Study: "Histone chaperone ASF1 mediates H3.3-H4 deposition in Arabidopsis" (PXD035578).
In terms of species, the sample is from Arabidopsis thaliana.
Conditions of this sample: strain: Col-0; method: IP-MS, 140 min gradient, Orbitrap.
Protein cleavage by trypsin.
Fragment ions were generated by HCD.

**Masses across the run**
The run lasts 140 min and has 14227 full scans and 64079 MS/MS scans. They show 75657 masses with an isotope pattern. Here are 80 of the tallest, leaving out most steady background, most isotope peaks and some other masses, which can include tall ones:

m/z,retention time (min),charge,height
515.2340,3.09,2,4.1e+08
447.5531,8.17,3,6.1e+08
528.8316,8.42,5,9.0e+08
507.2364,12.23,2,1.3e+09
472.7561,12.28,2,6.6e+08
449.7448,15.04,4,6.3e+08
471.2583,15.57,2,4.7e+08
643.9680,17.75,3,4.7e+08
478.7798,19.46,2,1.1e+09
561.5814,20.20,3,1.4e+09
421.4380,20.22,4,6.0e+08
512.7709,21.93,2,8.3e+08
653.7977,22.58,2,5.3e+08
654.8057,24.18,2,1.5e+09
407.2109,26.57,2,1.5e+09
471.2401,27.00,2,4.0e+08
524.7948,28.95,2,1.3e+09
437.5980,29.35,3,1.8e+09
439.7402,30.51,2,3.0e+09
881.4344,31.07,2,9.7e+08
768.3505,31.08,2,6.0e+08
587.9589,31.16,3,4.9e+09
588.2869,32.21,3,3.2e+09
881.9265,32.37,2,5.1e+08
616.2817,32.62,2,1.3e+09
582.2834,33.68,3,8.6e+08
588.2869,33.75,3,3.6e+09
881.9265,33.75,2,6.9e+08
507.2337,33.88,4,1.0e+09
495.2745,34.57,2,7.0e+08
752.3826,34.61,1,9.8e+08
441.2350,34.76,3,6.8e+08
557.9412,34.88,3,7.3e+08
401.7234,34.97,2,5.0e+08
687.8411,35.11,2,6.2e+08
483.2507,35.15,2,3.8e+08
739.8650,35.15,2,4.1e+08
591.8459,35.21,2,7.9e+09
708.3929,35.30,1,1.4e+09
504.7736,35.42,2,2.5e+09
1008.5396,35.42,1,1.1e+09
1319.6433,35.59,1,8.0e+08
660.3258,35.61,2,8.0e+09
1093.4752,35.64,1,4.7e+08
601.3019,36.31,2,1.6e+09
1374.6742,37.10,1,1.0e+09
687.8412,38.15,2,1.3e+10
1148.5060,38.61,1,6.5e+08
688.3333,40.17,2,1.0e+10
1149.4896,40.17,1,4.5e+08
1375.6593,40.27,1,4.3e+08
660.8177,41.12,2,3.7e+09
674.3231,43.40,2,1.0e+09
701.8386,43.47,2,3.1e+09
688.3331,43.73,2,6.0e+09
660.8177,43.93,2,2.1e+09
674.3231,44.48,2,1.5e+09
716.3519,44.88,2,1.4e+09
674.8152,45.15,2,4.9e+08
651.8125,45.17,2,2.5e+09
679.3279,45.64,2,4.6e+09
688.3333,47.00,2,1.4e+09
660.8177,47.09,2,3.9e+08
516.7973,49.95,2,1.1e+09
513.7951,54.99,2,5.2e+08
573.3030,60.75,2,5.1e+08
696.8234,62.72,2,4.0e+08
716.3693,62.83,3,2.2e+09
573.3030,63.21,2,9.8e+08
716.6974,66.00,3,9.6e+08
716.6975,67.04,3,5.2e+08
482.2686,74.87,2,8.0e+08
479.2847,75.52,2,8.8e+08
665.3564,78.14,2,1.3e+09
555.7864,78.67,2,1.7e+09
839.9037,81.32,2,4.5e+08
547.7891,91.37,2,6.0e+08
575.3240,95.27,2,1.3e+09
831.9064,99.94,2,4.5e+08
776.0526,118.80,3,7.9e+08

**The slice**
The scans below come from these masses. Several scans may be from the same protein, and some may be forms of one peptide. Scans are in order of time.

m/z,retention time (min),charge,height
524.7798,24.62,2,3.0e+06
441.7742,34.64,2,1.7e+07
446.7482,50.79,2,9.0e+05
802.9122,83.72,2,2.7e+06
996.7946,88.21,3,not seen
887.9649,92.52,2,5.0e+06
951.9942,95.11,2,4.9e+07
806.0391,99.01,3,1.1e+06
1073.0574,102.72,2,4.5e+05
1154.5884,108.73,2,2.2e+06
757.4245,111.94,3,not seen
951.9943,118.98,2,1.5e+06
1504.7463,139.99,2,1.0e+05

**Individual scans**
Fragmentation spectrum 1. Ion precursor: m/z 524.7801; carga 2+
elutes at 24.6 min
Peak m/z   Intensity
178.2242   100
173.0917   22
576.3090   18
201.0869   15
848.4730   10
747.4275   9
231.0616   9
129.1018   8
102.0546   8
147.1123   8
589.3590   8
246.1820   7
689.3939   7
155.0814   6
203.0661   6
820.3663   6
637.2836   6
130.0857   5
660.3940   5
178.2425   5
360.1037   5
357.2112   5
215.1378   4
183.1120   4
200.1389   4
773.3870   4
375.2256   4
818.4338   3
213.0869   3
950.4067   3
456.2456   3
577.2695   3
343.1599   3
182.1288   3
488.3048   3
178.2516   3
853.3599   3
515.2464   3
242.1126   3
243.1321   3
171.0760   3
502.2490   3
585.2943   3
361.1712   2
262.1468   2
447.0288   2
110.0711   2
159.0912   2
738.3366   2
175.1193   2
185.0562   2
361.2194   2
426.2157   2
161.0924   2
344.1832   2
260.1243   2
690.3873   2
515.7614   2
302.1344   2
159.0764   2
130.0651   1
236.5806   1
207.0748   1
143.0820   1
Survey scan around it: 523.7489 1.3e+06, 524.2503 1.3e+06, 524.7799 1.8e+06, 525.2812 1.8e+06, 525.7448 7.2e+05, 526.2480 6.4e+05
Matched peaks: 102.0546 is E immonium; 129.1018 is y1-H2O; 130.0857 is y1-NH3; 147.1123 is y1; 173.0917 is a2; 201.0869 is b2; 242.1126 is int TSA-H2O; 246.1820 is y2; 260.1243 is int TSA; 302.1344 is b3; 344.1832 is int TIE; 357.2112 is y3-H2O; 361.1712 is int TSAT; 375.2256 is y3; 488.3048 is y4; 589.3590 is y5; 660.3940 is y6; 747.4275 is y7; 848.4730 is y8
Hits:
1. AETSATIEVK	99%
From: Putative acetyl-CoA carboxylase biotin-containing subunit (BLP2, Q8GRT9)

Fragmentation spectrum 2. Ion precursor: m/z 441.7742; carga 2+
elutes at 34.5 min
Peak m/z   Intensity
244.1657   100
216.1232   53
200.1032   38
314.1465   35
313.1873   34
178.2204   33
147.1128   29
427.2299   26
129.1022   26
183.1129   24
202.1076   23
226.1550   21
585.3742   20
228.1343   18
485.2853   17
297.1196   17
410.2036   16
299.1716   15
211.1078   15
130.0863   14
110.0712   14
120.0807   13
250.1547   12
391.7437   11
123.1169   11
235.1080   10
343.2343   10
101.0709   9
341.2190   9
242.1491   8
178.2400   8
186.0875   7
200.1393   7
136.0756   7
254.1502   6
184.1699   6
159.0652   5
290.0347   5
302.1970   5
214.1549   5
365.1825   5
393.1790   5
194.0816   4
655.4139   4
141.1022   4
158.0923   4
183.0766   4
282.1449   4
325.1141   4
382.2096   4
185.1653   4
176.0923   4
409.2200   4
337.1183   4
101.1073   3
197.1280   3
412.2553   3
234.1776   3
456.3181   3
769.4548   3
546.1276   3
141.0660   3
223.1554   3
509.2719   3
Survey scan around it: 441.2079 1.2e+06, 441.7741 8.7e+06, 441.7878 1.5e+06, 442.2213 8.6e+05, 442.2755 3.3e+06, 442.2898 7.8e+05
Matched peaks: 101.0709 is Q immonium; 101.1073 is K immonium; 129.1022 is y1-H2O; 130.0863 is y1-NH3; 147.1128 is y1; 200.1393 is a2; 211.1078 is b2-NH3; 226.1550 is y2-H2O; 228.1343 is b2; 244.1657 is y2; 282.1449 is b3-NH3; 299.1716 is b3; 313.1873 is int AQL; 314.1465 is int NAQ; 341.2190 is int QLV; 343.2343 is y3; 409.2200 is b4-H2O; 410.2036 is b4-NH3; 412.2553 is int AQLV; 427.2299 is b4; 456.3181 is y4; 655.4139 is y6; 769.4548 is y7
Hits:
1. LNAQLVPK	99%
From: Putative acetyl-CoA carboxylase biotin-containing subunit (BLP2, Q8GRT9)

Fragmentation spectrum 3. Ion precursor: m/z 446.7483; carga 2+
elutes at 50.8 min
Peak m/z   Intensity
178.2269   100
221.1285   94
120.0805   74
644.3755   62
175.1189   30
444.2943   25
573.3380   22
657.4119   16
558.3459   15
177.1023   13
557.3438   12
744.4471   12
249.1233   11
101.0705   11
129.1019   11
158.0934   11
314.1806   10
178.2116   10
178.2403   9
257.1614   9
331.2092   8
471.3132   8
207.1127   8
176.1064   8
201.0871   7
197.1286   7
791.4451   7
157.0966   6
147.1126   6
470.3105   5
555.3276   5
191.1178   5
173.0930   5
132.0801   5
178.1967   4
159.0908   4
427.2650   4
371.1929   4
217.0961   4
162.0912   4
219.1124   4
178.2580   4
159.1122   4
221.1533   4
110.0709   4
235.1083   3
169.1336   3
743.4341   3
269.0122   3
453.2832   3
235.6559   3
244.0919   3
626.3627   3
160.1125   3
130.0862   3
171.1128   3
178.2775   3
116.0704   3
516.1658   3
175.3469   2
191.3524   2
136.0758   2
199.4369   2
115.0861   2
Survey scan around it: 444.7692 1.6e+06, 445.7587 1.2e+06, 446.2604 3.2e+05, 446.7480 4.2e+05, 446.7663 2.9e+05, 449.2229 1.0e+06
Matched peaks: 120.0805 is F immonium; 129.1019 is int GV-CO; 157.0966 is int GV; 158.0934 is y1-NH3; 171.1128 is int LG; 173.0930 is int AE-CO; 175.1189 is y1; 191.1178 is int FA-CO; 201.0871 is int AE; 219.1124 is int FA; 221.1285 is a2; 249.1233 is b2; 257.1614 is y2-NH3; 314.1806 is y3-NH3; 331.2092 is y3; 371.1929 is int AELG; 427.2650 is y4-NH3; 444.2943 is y4; 555.3276 is y5-H2O; 573.3380 is y5; 626.3627 is y6-H2O; 644.3755 is y6; 791.4451 is y7
Hits:
1. TFAELGVR	99%
From: DEAD-box ATP-dependent RNA helicase 10 (RH10, Q8GY84)

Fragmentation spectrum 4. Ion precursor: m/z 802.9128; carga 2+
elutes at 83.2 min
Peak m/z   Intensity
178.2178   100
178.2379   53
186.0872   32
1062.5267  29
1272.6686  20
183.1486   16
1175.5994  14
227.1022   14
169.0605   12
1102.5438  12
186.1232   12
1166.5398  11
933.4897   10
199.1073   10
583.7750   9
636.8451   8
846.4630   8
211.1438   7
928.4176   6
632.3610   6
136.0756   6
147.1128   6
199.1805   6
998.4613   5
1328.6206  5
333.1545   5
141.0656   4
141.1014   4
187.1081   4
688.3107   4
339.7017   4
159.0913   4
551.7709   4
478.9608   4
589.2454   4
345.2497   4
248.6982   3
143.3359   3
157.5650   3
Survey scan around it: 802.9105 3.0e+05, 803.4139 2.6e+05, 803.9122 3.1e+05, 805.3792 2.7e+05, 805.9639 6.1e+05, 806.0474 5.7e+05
Matched peaks: 147.1128 is y1; 169.0605 is b2-NH3; 186.0872 is b2; 333.1545 is b3; 345.2497 is y3; 632.3610 is y6; 846.4630 is y8; 933.4897 is y9; 1062.5267 is y10; 1272.6686 is y12
Hits:
1. GQFPIESDVTGEVVK	99%
From: Putative acetyl-CoA carboxylase biotin-containing subunit (BLP2, Q8GRT9)

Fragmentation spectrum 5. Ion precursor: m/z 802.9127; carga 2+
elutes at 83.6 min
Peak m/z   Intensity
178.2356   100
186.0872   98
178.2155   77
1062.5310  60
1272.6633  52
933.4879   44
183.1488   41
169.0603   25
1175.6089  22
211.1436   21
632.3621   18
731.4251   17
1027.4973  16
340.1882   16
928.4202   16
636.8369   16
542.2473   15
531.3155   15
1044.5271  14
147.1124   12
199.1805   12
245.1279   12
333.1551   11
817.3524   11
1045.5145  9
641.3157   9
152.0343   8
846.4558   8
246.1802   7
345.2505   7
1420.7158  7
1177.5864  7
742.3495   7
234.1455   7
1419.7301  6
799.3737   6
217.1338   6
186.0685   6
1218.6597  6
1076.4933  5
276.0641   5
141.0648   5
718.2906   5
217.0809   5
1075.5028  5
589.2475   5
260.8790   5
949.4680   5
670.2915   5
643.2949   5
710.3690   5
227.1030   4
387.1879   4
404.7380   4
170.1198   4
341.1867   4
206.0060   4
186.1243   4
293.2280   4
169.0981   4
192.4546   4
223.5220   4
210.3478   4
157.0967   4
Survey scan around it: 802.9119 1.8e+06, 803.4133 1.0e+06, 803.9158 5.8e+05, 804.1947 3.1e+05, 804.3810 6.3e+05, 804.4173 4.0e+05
Same precursor as scan 4 and at about the same time. Shared peaks include that scan's b3, y1, y3, y6, y8, y9, y10 and y12.
Matched peaks: 147.1124 is y1; 169.0603 is b2-NH3; 183.1488 is int PI-CO; 186.0872 is b2; 211.1436 is int PI; 217.0809 is int ES; 217.1338 is int FP-CO; 245.1279 is int FP; 246.1802 is y2; 333.1551 is b3; 340.1882 is int PIE; 345.2505 is y3; 387.1879 is int VTGE; 531.3155 is y5; 542.2473 is int PIESD; 632.3621 is y6; 636.8369 is y12++; 641.3157 is int PIESDV; 710.3690 is y13++; 731.4251 is y7; 742.3495 is b7-NH3; 846.4558 is y8; 933.4879 is y9; 1044.5271 is y10-H2O; 1045.5145 is y10-NH3; 1062.5310 is y10; 1175.6089 is y11; 1272.6633 is y12; 1419.7301 is y13
Hits:
1. GQFPIESDVTGEVVK	99%
From: Putative acetyl-CoA carboxylase biotin-containing subunit (BLP2, Q8GRT9)

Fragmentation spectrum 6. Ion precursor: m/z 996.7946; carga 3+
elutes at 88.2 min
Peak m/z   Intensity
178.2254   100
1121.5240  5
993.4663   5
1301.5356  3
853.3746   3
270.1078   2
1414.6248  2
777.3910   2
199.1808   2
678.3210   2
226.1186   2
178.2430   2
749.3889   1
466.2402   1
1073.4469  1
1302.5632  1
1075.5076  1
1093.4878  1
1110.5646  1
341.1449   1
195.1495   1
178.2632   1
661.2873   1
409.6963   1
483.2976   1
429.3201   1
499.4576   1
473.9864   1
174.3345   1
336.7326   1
Matched peaks: 466.2402 is y4; 661.2873 is b6-NH3; 678.3210 is b6; 749.3889 is a7; 777.3910 is b7; 853.3746 is y8; 993.4663 is b9; 1073.4469 is y10; 1121.5240 is b10; 1301.5356 is y12; 1414.6248 is y13
Hits:
1. RDFSATVTDQPGDALLNNGYGSQDSFGR	90%
From: Calmodulin-binding transcription activator 5 (CAMTA5, O23463)

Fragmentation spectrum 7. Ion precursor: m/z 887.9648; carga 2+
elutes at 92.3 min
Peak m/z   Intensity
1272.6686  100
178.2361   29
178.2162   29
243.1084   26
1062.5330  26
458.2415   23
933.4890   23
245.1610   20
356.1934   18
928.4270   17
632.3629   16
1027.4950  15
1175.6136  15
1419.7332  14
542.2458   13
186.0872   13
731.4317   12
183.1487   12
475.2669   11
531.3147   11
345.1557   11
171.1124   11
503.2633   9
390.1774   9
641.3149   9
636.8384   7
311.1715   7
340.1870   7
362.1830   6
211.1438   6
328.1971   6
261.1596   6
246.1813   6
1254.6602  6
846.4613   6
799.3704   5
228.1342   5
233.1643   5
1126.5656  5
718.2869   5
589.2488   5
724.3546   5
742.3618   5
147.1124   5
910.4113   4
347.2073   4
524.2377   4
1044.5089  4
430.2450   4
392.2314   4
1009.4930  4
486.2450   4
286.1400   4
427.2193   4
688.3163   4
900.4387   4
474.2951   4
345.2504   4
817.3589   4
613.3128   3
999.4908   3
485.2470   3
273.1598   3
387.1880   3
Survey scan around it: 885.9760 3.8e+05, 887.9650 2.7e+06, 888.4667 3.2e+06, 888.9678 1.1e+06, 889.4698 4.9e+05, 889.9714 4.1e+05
Relative to scan 4, the neutral mass is about 170.10 Da heavier. Recurring here: that scan's y1, y3, y6, y8, y9, y10 and y12. Moved by the same mass: scan 4's b2 to 356.1934 (b4 here), b3 to 503.2633 (b5 here).
Matched peaks: 147.1124 is y1; 171.1124 is b2; 183.1487 is int PI-CO; 186.0872 is int GQ; 211.1438 is int PI; 228.1342 is b3; 243.1084 is int GGQ; 246.1813 is y2; 286.1400 is int GEV; 328.1971 is a4; 340.1870 is int PIE; 345.2504 is y3; 356.1934 is b4; 387.1880 is int VTGE; 390.1774 is int GGQF; 427.2193 is int PIES; 458.2415 is y9-H2O++; 474.2951 is y4; 475.2669 is a5; 485.2470 is b5-H2O; 503.2633 is b5; 531.3147 is y5; 542.2458 is int PIESD; 632.3629 is y6; 636.8384 is y12++; 641.3149 is int PIESDV; 731.4317 is y7; 846.4613 is y8; 933.4890 is y9; 1044.5089 is b10; 1062.5330 is y10; 1175.6136 is y11; 1254.6602 is y12-H2O; 1272.6686 is y12; 1419.7332 is y13
Hits:
1. LGGQFPIESDVTGEVVK	99%
From: Putative acetyl-CoA carboxylase biotin-containing subunit (BLP2, Q8GRT9)

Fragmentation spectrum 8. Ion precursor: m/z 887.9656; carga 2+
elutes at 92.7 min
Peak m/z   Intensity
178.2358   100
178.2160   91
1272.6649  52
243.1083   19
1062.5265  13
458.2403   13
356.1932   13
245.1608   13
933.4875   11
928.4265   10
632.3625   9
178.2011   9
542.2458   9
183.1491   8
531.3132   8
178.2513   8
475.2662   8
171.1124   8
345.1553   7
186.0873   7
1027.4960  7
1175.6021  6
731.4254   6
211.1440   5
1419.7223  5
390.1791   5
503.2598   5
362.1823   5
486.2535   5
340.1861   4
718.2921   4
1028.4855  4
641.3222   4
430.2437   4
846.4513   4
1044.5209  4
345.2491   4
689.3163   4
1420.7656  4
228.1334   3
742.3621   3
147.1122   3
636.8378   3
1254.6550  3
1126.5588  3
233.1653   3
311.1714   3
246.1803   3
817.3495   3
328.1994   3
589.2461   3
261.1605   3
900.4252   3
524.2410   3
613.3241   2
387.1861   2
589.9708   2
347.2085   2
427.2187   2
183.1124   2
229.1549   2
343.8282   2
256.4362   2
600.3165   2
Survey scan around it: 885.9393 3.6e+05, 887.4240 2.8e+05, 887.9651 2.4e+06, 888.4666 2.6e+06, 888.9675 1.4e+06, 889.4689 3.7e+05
Same precursor as scan 7 and at about the same time. Recurring here: that scan's y7, y8, y9, y10, y11, y12, y12++ and y13.
Matched peaks: 147.1122 is y1; 171.1124 is b2; 228.1334 is b3; 229.1549 is y2-NH3; 243.1083 is int GGQ; 246.1803 is y2; 328.1994 is a4; 340.1861 is int PIE; 345.2491 is y3; 356.1932 is b4; 387.1861 is int VTGE; 390.1791 is int GGQF; 427.2187 is int PIES; 458.2403 is y9-H2O++; 475.2662 is a5; 503.2598 is b5; 531.3132 is y5; 542.2458 is int PIESD; 600.3165 is b6; 632.3625 is y6; 636.8378 is y12++; 731.4254 is y7; 846.4513 is y8; 933.4875 is y9; 1044.5209 is y10-H2O; 1062.5265 is y10; 1175.6021 is y11; 1254.6550 is y12-H2O; 1272.6649 is y12; 1419.7223 is y13
Hits:
1. LGGQFPIESDVTGEVVK	99%
From: Putative acetyl-CoA carboxylase biotin-containing subunit (BLP2, Q8GRT9)

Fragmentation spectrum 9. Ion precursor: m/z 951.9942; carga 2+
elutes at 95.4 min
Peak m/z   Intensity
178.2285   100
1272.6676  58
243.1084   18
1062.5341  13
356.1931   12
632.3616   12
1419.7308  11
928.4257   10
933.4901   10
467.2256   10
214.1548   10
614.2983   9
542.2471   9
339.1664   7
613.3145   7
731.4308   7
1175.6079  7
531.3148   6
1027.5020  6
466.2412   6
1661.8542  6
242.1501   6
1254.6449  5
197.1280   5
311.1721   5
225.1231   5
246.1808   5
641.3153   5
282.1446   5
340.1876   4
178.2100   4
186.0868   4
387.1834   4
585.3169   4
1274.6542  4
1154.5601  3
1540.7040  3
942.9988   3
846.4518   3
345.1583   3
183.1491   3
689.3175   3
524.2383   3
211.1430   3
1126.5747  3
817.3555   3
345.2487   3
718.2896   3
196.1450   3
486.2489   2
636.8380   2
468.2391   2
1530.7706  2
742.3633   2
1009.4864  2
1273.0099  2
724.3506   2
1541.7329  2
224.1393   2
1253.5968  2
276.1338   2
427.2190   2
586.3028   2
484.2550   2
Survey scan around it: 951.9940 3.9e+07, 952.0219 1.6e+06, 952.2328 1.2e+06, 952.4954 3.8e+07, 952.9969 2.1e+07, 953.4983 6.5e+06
Compared with scan 8, the neutral mass is about 128.06 Da heavier. Shared peaks include that scan's y7, y8, y9, y10, y11, y12, y12++ and y13. Shifted by that mass: scan 8's b3 to 356.1931 (b4 here), b4 to 484.2550 (b5 here).
Matched peaks: 183.1491 is int PI-CO; 186.0868 is int GQ; 211.1430 is int PI; 214.1548 is a2; 224.1393 is b2-H2O; 225.1231 is b2-NH3; 242.1501 is b2; 243.1084 is int GGQ; 246.1808 is y2; 276.1338 is int QF; 282.1446 is b3-NH3; 339.1664 is b4-NH3; 340.1876 is int PIE; 345.2487 is y3; 356.1931 is b4; 427.2190 is int PIES; 466.2412 is b5-H2O; 467.2256 is b5-NH3; 484.2550 is b5; 531.3148 is y5; 542.2471 is int PIESD; 613.3145 is b6-H2O; 614.2983 is b6-NH3; 632.3616 is y6; 636.8380 is y12++; 641.3153 is int PIESDV; 731.4308 is y7; 846.4518 is y8; 933.4901 is y9; 942.9988 is p-H2O++; 1062.5341 is y10; 1154.5601 is b11-H2O; 1175.6079 is y11; 1254.6449 is y12-H2O; 1272.6676 is y12; 1419.7308 is y13; 1530.7706 is y14-NH3; 1661.8542 is y16
Hits:
1. QLGGQFPIESDVTGEVVK	99%
From: Putative acetyl-CoA carboxylase biotin-containing subunit (BLP2, Q8GRT9)

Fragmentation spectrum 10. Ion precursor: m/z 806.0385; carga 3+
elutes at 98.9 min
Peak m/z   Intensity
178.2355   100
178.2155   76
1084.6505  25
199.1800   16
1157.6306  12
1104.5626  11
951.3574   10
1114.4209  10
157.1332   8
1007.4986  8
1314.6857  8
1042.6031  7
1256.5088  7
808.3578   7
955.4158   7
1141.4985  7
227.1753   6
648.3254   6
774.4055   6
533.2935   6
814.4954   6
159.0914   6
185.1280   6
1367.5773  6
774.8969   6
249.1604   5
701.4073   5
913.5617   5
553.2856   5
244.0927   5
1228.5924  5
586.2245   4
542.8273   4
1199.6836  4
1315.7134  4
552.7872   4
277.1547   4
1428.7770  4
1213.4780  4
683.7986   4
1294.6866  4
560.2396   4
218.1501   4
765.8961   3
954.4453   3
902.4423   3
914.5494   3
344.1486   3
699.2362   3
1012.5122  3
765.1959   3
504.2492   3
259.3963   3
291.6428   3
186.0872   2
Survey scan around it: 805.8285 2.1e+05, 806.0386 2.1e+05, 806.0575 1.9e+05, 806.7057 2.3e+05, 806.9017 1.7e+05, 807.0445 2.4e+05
Matched peaks: none
Hits: no confident match

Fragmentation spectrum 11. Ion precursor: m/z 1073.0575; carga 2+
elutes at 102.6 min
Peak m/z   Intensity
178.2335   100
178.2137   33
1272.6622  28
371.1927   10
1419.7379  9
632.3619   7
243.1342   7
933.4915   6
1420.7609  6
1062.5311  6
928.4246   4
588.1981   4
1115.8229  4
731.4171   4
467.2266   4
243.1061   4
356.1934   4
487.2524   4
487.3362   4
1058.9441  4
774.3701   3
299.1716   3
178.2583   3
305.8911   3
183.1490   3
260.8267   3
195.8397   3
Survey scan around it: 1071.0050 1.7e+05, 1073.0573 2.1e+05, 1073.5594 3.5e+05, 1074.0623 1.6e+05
Relative to scan 9, this peptide measures about 242.13 Da heavier. Shared peaks include scan 9's y6, y9, y10, y12 and y13.
Matched peaks: 243.1342 is b2; 299.1716 is int QLG; 356.1934 is int QLGG; 371.1927 is b3; 487.2524 is int FPIE; 632.3619 is y6; 933.4915 is y9; 1062.5311 is y10; 1272.6622 is y12; 1419.7379 is y13
Hits:
1. IEQLGGQFPIESDVTGEVVK	90%
From: Putative acetyl-CoA carboxylase biotin-containing subunit (BLP2, Q8GRT9)

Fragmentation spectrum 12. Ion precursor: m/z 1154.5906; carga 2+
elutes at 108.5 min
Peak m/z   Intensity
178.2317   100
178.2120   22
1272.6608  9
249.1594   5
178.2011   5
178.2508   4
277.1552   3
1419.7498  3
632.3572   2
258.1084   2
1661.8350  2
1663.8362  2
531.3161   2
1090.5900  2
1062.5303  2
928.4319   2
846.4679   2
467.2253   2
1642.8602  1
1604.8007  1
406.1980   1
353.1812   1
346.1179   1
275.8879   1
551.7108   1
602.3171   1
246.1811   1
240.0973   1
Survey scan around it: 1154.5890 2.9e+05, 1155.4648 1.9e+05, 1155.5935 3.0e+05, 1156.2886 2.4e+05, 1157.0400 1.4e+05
Relative to scan 11, this peptide measures about 163.07 Da heavier. Recurring here: that scan's y6, y10, y12 and y13. Shifted by that mass: scan 11's b2 to 406.1980 (b3 here).
Matched peaks: 246.1811 is y2; 249.1594 is a2; 277.1552 is b2; 406.1980 is b3; 531.3161 is y5; 632.3572 is y6; 846.4679 is y8; 1062.5303 is y10; 1272.6608 is y12; 1419.7498 is y13; 1604.8007 is y15; 1661.8350 is y16
Hits:
1. YIEQLGGQFPIESDVTGEVVK	99%
From: Putative acetyl-CoA carboxylase biotin-containing subunit (BLP2, Q8GRT9)

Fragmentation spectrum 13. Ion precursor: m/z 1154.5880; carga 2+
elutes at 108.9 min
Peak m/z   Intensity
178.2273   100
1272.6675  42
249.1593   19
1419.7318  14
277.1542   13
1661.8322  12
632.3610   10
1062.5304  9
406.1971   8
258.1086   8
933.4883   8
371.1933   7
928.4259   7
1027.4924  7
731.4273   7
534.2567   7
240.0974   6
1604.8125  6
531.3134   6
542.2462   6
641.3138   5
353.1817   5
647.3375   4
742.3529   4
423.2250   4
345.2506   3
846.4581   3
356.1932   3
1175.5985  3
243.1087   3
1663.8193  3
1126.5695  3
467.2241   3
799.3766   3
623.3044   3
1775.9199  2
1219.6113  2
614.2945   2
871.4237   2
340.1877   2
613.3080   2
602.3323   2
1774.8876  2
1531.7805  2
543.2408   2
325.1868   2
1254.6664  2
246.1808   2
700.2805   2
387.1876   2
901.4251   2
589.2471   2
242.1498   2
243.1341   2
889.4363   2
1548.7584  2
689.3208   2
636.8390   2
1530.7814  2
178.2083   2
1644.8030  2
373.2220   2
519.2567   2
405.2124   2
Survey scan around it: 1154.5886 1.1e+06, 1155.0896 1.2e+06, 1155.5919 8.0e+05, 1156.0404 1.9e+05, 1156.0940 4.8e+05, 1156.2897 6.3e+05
The same precursor as scan 12 and at about the same time. Shared peaks include scan 12's y5, y6, y8, y10, y12, y13, y15 and y16.
Matched peaks: 240.0974 is int EQ-H2O; 242.1498 is int QL; 243.1087 is int GGQ; 243.1341 is int IE; 246.1808 is y2; 249.1593 is a2; 258.1086 is int EQ; 277.1542 is b2; 340.1877 is int PIE; 345.2506 is y3; 353.1817 is int IEQ-H2O; 356.1932 is int QLGG; 371.1933 is int IEQ; 387.1876 is int VTGE; 406.1971 is b3; 531.3134 is y5; 534.2567 is b4; 542.2462 is int PIESD; 632.3610 is y6; 636.8390 is y12++; 641.3138 is int PIESDV; 647.3375 is b5; 731.4273 is y7; 846.4581 is y8; 871.4237 is b8-H2O; 889.4363 is b8; 933.4883 is y9; 1062.5304 is y10; 1175.5985 is y11; 1254.6664 is y12-H2O; 1272.6675 is y12; 1419.7318 is y13; 1530.7814 is y14-NH3; 1531.7805 is y14-NH3 isotope; 1604.8125 is y15; 1644.8030 is y16-NH3; 1661.8322 is y16
Hits:
1. YIEQLGGQFPIESDVTGEVVK	99%
From: Putative acetyl-CoA carboxylase biotin-containing subunit (BLP2, Q8GRT9)

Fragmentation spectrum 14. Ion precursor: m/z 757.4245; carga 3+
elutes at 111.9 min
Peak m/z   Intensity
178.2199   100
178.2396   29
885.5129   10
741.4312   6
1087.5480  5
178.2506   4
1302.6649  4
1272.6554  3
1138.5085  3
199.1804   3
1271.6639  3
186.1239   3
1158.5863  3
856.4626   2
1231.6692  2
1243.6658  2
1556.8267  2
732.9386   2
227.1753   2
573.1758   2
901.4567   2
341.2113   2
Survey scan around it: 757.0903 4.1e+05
Matched peaks: 885.5129 is y9; 1087.5480 is b9; 1158.5863 is b10; 1243.6658 is a11; 1271.6639 is b11
Hits:
1. LREFPVTEDALLPVGTSLGVR selected as M+1	60%
2. none of these	40%
From: Large ribosomal subunit protein uL3m (RPL3B, Q9LRN8), if the peptide is right

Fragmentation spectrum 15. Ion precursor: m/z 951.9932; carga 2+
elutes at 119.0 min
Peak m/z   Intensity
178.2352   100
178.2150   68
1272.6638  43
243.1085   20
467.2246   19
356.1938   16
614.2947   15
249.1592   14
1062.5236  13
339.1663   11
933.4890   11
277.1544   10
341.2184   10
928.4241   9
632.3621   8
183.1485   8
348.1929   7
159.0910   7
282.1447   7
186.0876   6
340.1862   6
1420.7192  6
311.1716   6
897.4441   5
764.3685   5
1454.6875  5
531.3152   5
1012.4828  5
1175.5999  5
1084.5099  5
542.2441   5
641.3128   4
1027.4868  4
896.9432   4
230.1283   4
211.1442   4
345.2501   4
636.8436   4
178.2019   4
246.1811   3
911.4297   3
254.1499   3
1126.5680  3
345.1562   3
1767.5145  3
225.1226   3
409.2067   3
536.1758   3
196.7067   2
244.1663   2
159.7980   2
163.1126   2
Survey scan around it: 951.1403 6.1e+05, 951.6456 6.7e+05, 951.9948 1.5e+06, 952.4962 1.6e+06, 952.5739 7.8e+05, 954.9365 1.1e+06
Same precursor as scan 9, but 24 min later. Recurring here: that scan's y2, y3, y5, y6, y9, y10, y12 and y12++.
Matched peaks: 225.1226 is b2-NH3; 243.1085 is int GGQ; 246.1811 is y2; 282.1447 is b3-NH3; 339.1663 is b4-NH3; 340.1862 is int PIE; 345.2501 is y3; 356.1938 is b4; 467.2246 is b5-NH3; 531.3152 is y5; 542.2441 is int PIESD; 614.2947 is b6-NH3; 632.3621 is y6; 636.8436 is y12++; 641.3128 is int PIESDV; 933.4890 is y9; 1062.5236 is y10; 1272.6638 is y12
Hits:
1. QLGGQFPIESDVTGEVVK	99%
From: Putative acetyl-CoA carboxylase biotin-containing subunit (BLP2, Q8GRT9)

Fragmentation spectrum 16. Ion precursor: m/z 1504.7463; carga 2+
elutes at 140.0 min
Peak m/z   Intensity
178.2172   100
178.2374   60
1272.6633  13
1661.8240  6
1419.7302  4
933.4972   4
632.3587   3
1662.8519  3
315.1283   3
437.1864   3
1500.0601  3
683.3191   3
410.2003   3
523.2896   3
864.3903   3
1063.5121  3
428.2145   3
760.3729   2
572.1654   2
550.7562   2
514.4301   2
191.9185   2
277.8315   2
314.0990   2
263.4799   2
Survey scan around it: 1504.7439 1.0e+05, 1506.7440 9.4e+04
Relative to scan 12, this peptide measures about 700.31 Da heavier. The peaks in common include scan 12's y6, y12, y13 and y16.
Matched peaks: 315.1283 is b3; 410.2003 is b4-H2O; 428.2145 is b4; 437.1864 is int LC[Carbamidomethyl]Y; 523.2896 is b5-H2O; 632.3587 is y6; 683.3191 is b6-H2O; 864.3903 is b7; 1272.6633 is y12; 1419.7302 is y13; 1661.8240 is y16
Hits:
1. EGQILC[Carbamidomethyl]YIEQLGGQFPIESDVTGEVVK	90%
From: Putative acetyl-CoA carboxylase biotin-containing subunit (BLP2, Q8GRT9)

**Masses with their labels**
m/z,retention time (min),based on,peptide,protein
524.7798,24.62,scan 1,AETSATIEVK,BLP2
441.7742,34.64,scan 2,LNAQLVPK,BLP2
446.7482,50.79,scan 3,TFAELGVR,RH10
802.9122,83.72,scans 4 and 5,GQFPIESDVTGEVVK,BLP2
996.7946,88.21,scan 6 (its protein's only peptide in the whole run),RDFSATVTDQPGDALLNNGYGSQDSFGR,CAMTA5 (rests on one peptide)
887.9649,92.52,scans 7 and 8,LGGQFPIESDVTGEVVK,BLP2
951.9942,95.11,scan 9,QLGGQFPIESDVTGEVVK,BLP2
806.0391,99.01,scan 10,unassigned,-
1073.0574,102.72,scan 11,IEQLGGQFPIESDVTGEVVK,BLP2
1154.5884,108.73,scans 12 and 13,YIEQLGGQFPIESDVTGEVVK,BLP2
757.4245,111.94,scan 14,LREFPVTEDALLPVGTSLGVR selected as M+1 (uncertain),"RPL3B, if the peptide is right"
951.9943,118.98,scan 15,QLGGQFPIESDVTGEVVK,BLP2
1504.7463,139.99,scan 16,EGQILC[Carbamidomethyl]YIEQLGGQFPIESDVTGEVVK,BLP2

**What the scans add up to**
- Scans 1, 2, 4, 5, 7, 8, 9, 11, 12, 13, 15 and 16: 8 peptides of Putative acetyl-CoA carboxylase biotin-containing subunit (BLP2, Q8GRT9). These scans cover residues 64-73, 83-90 and 208-234 of its 263 residues.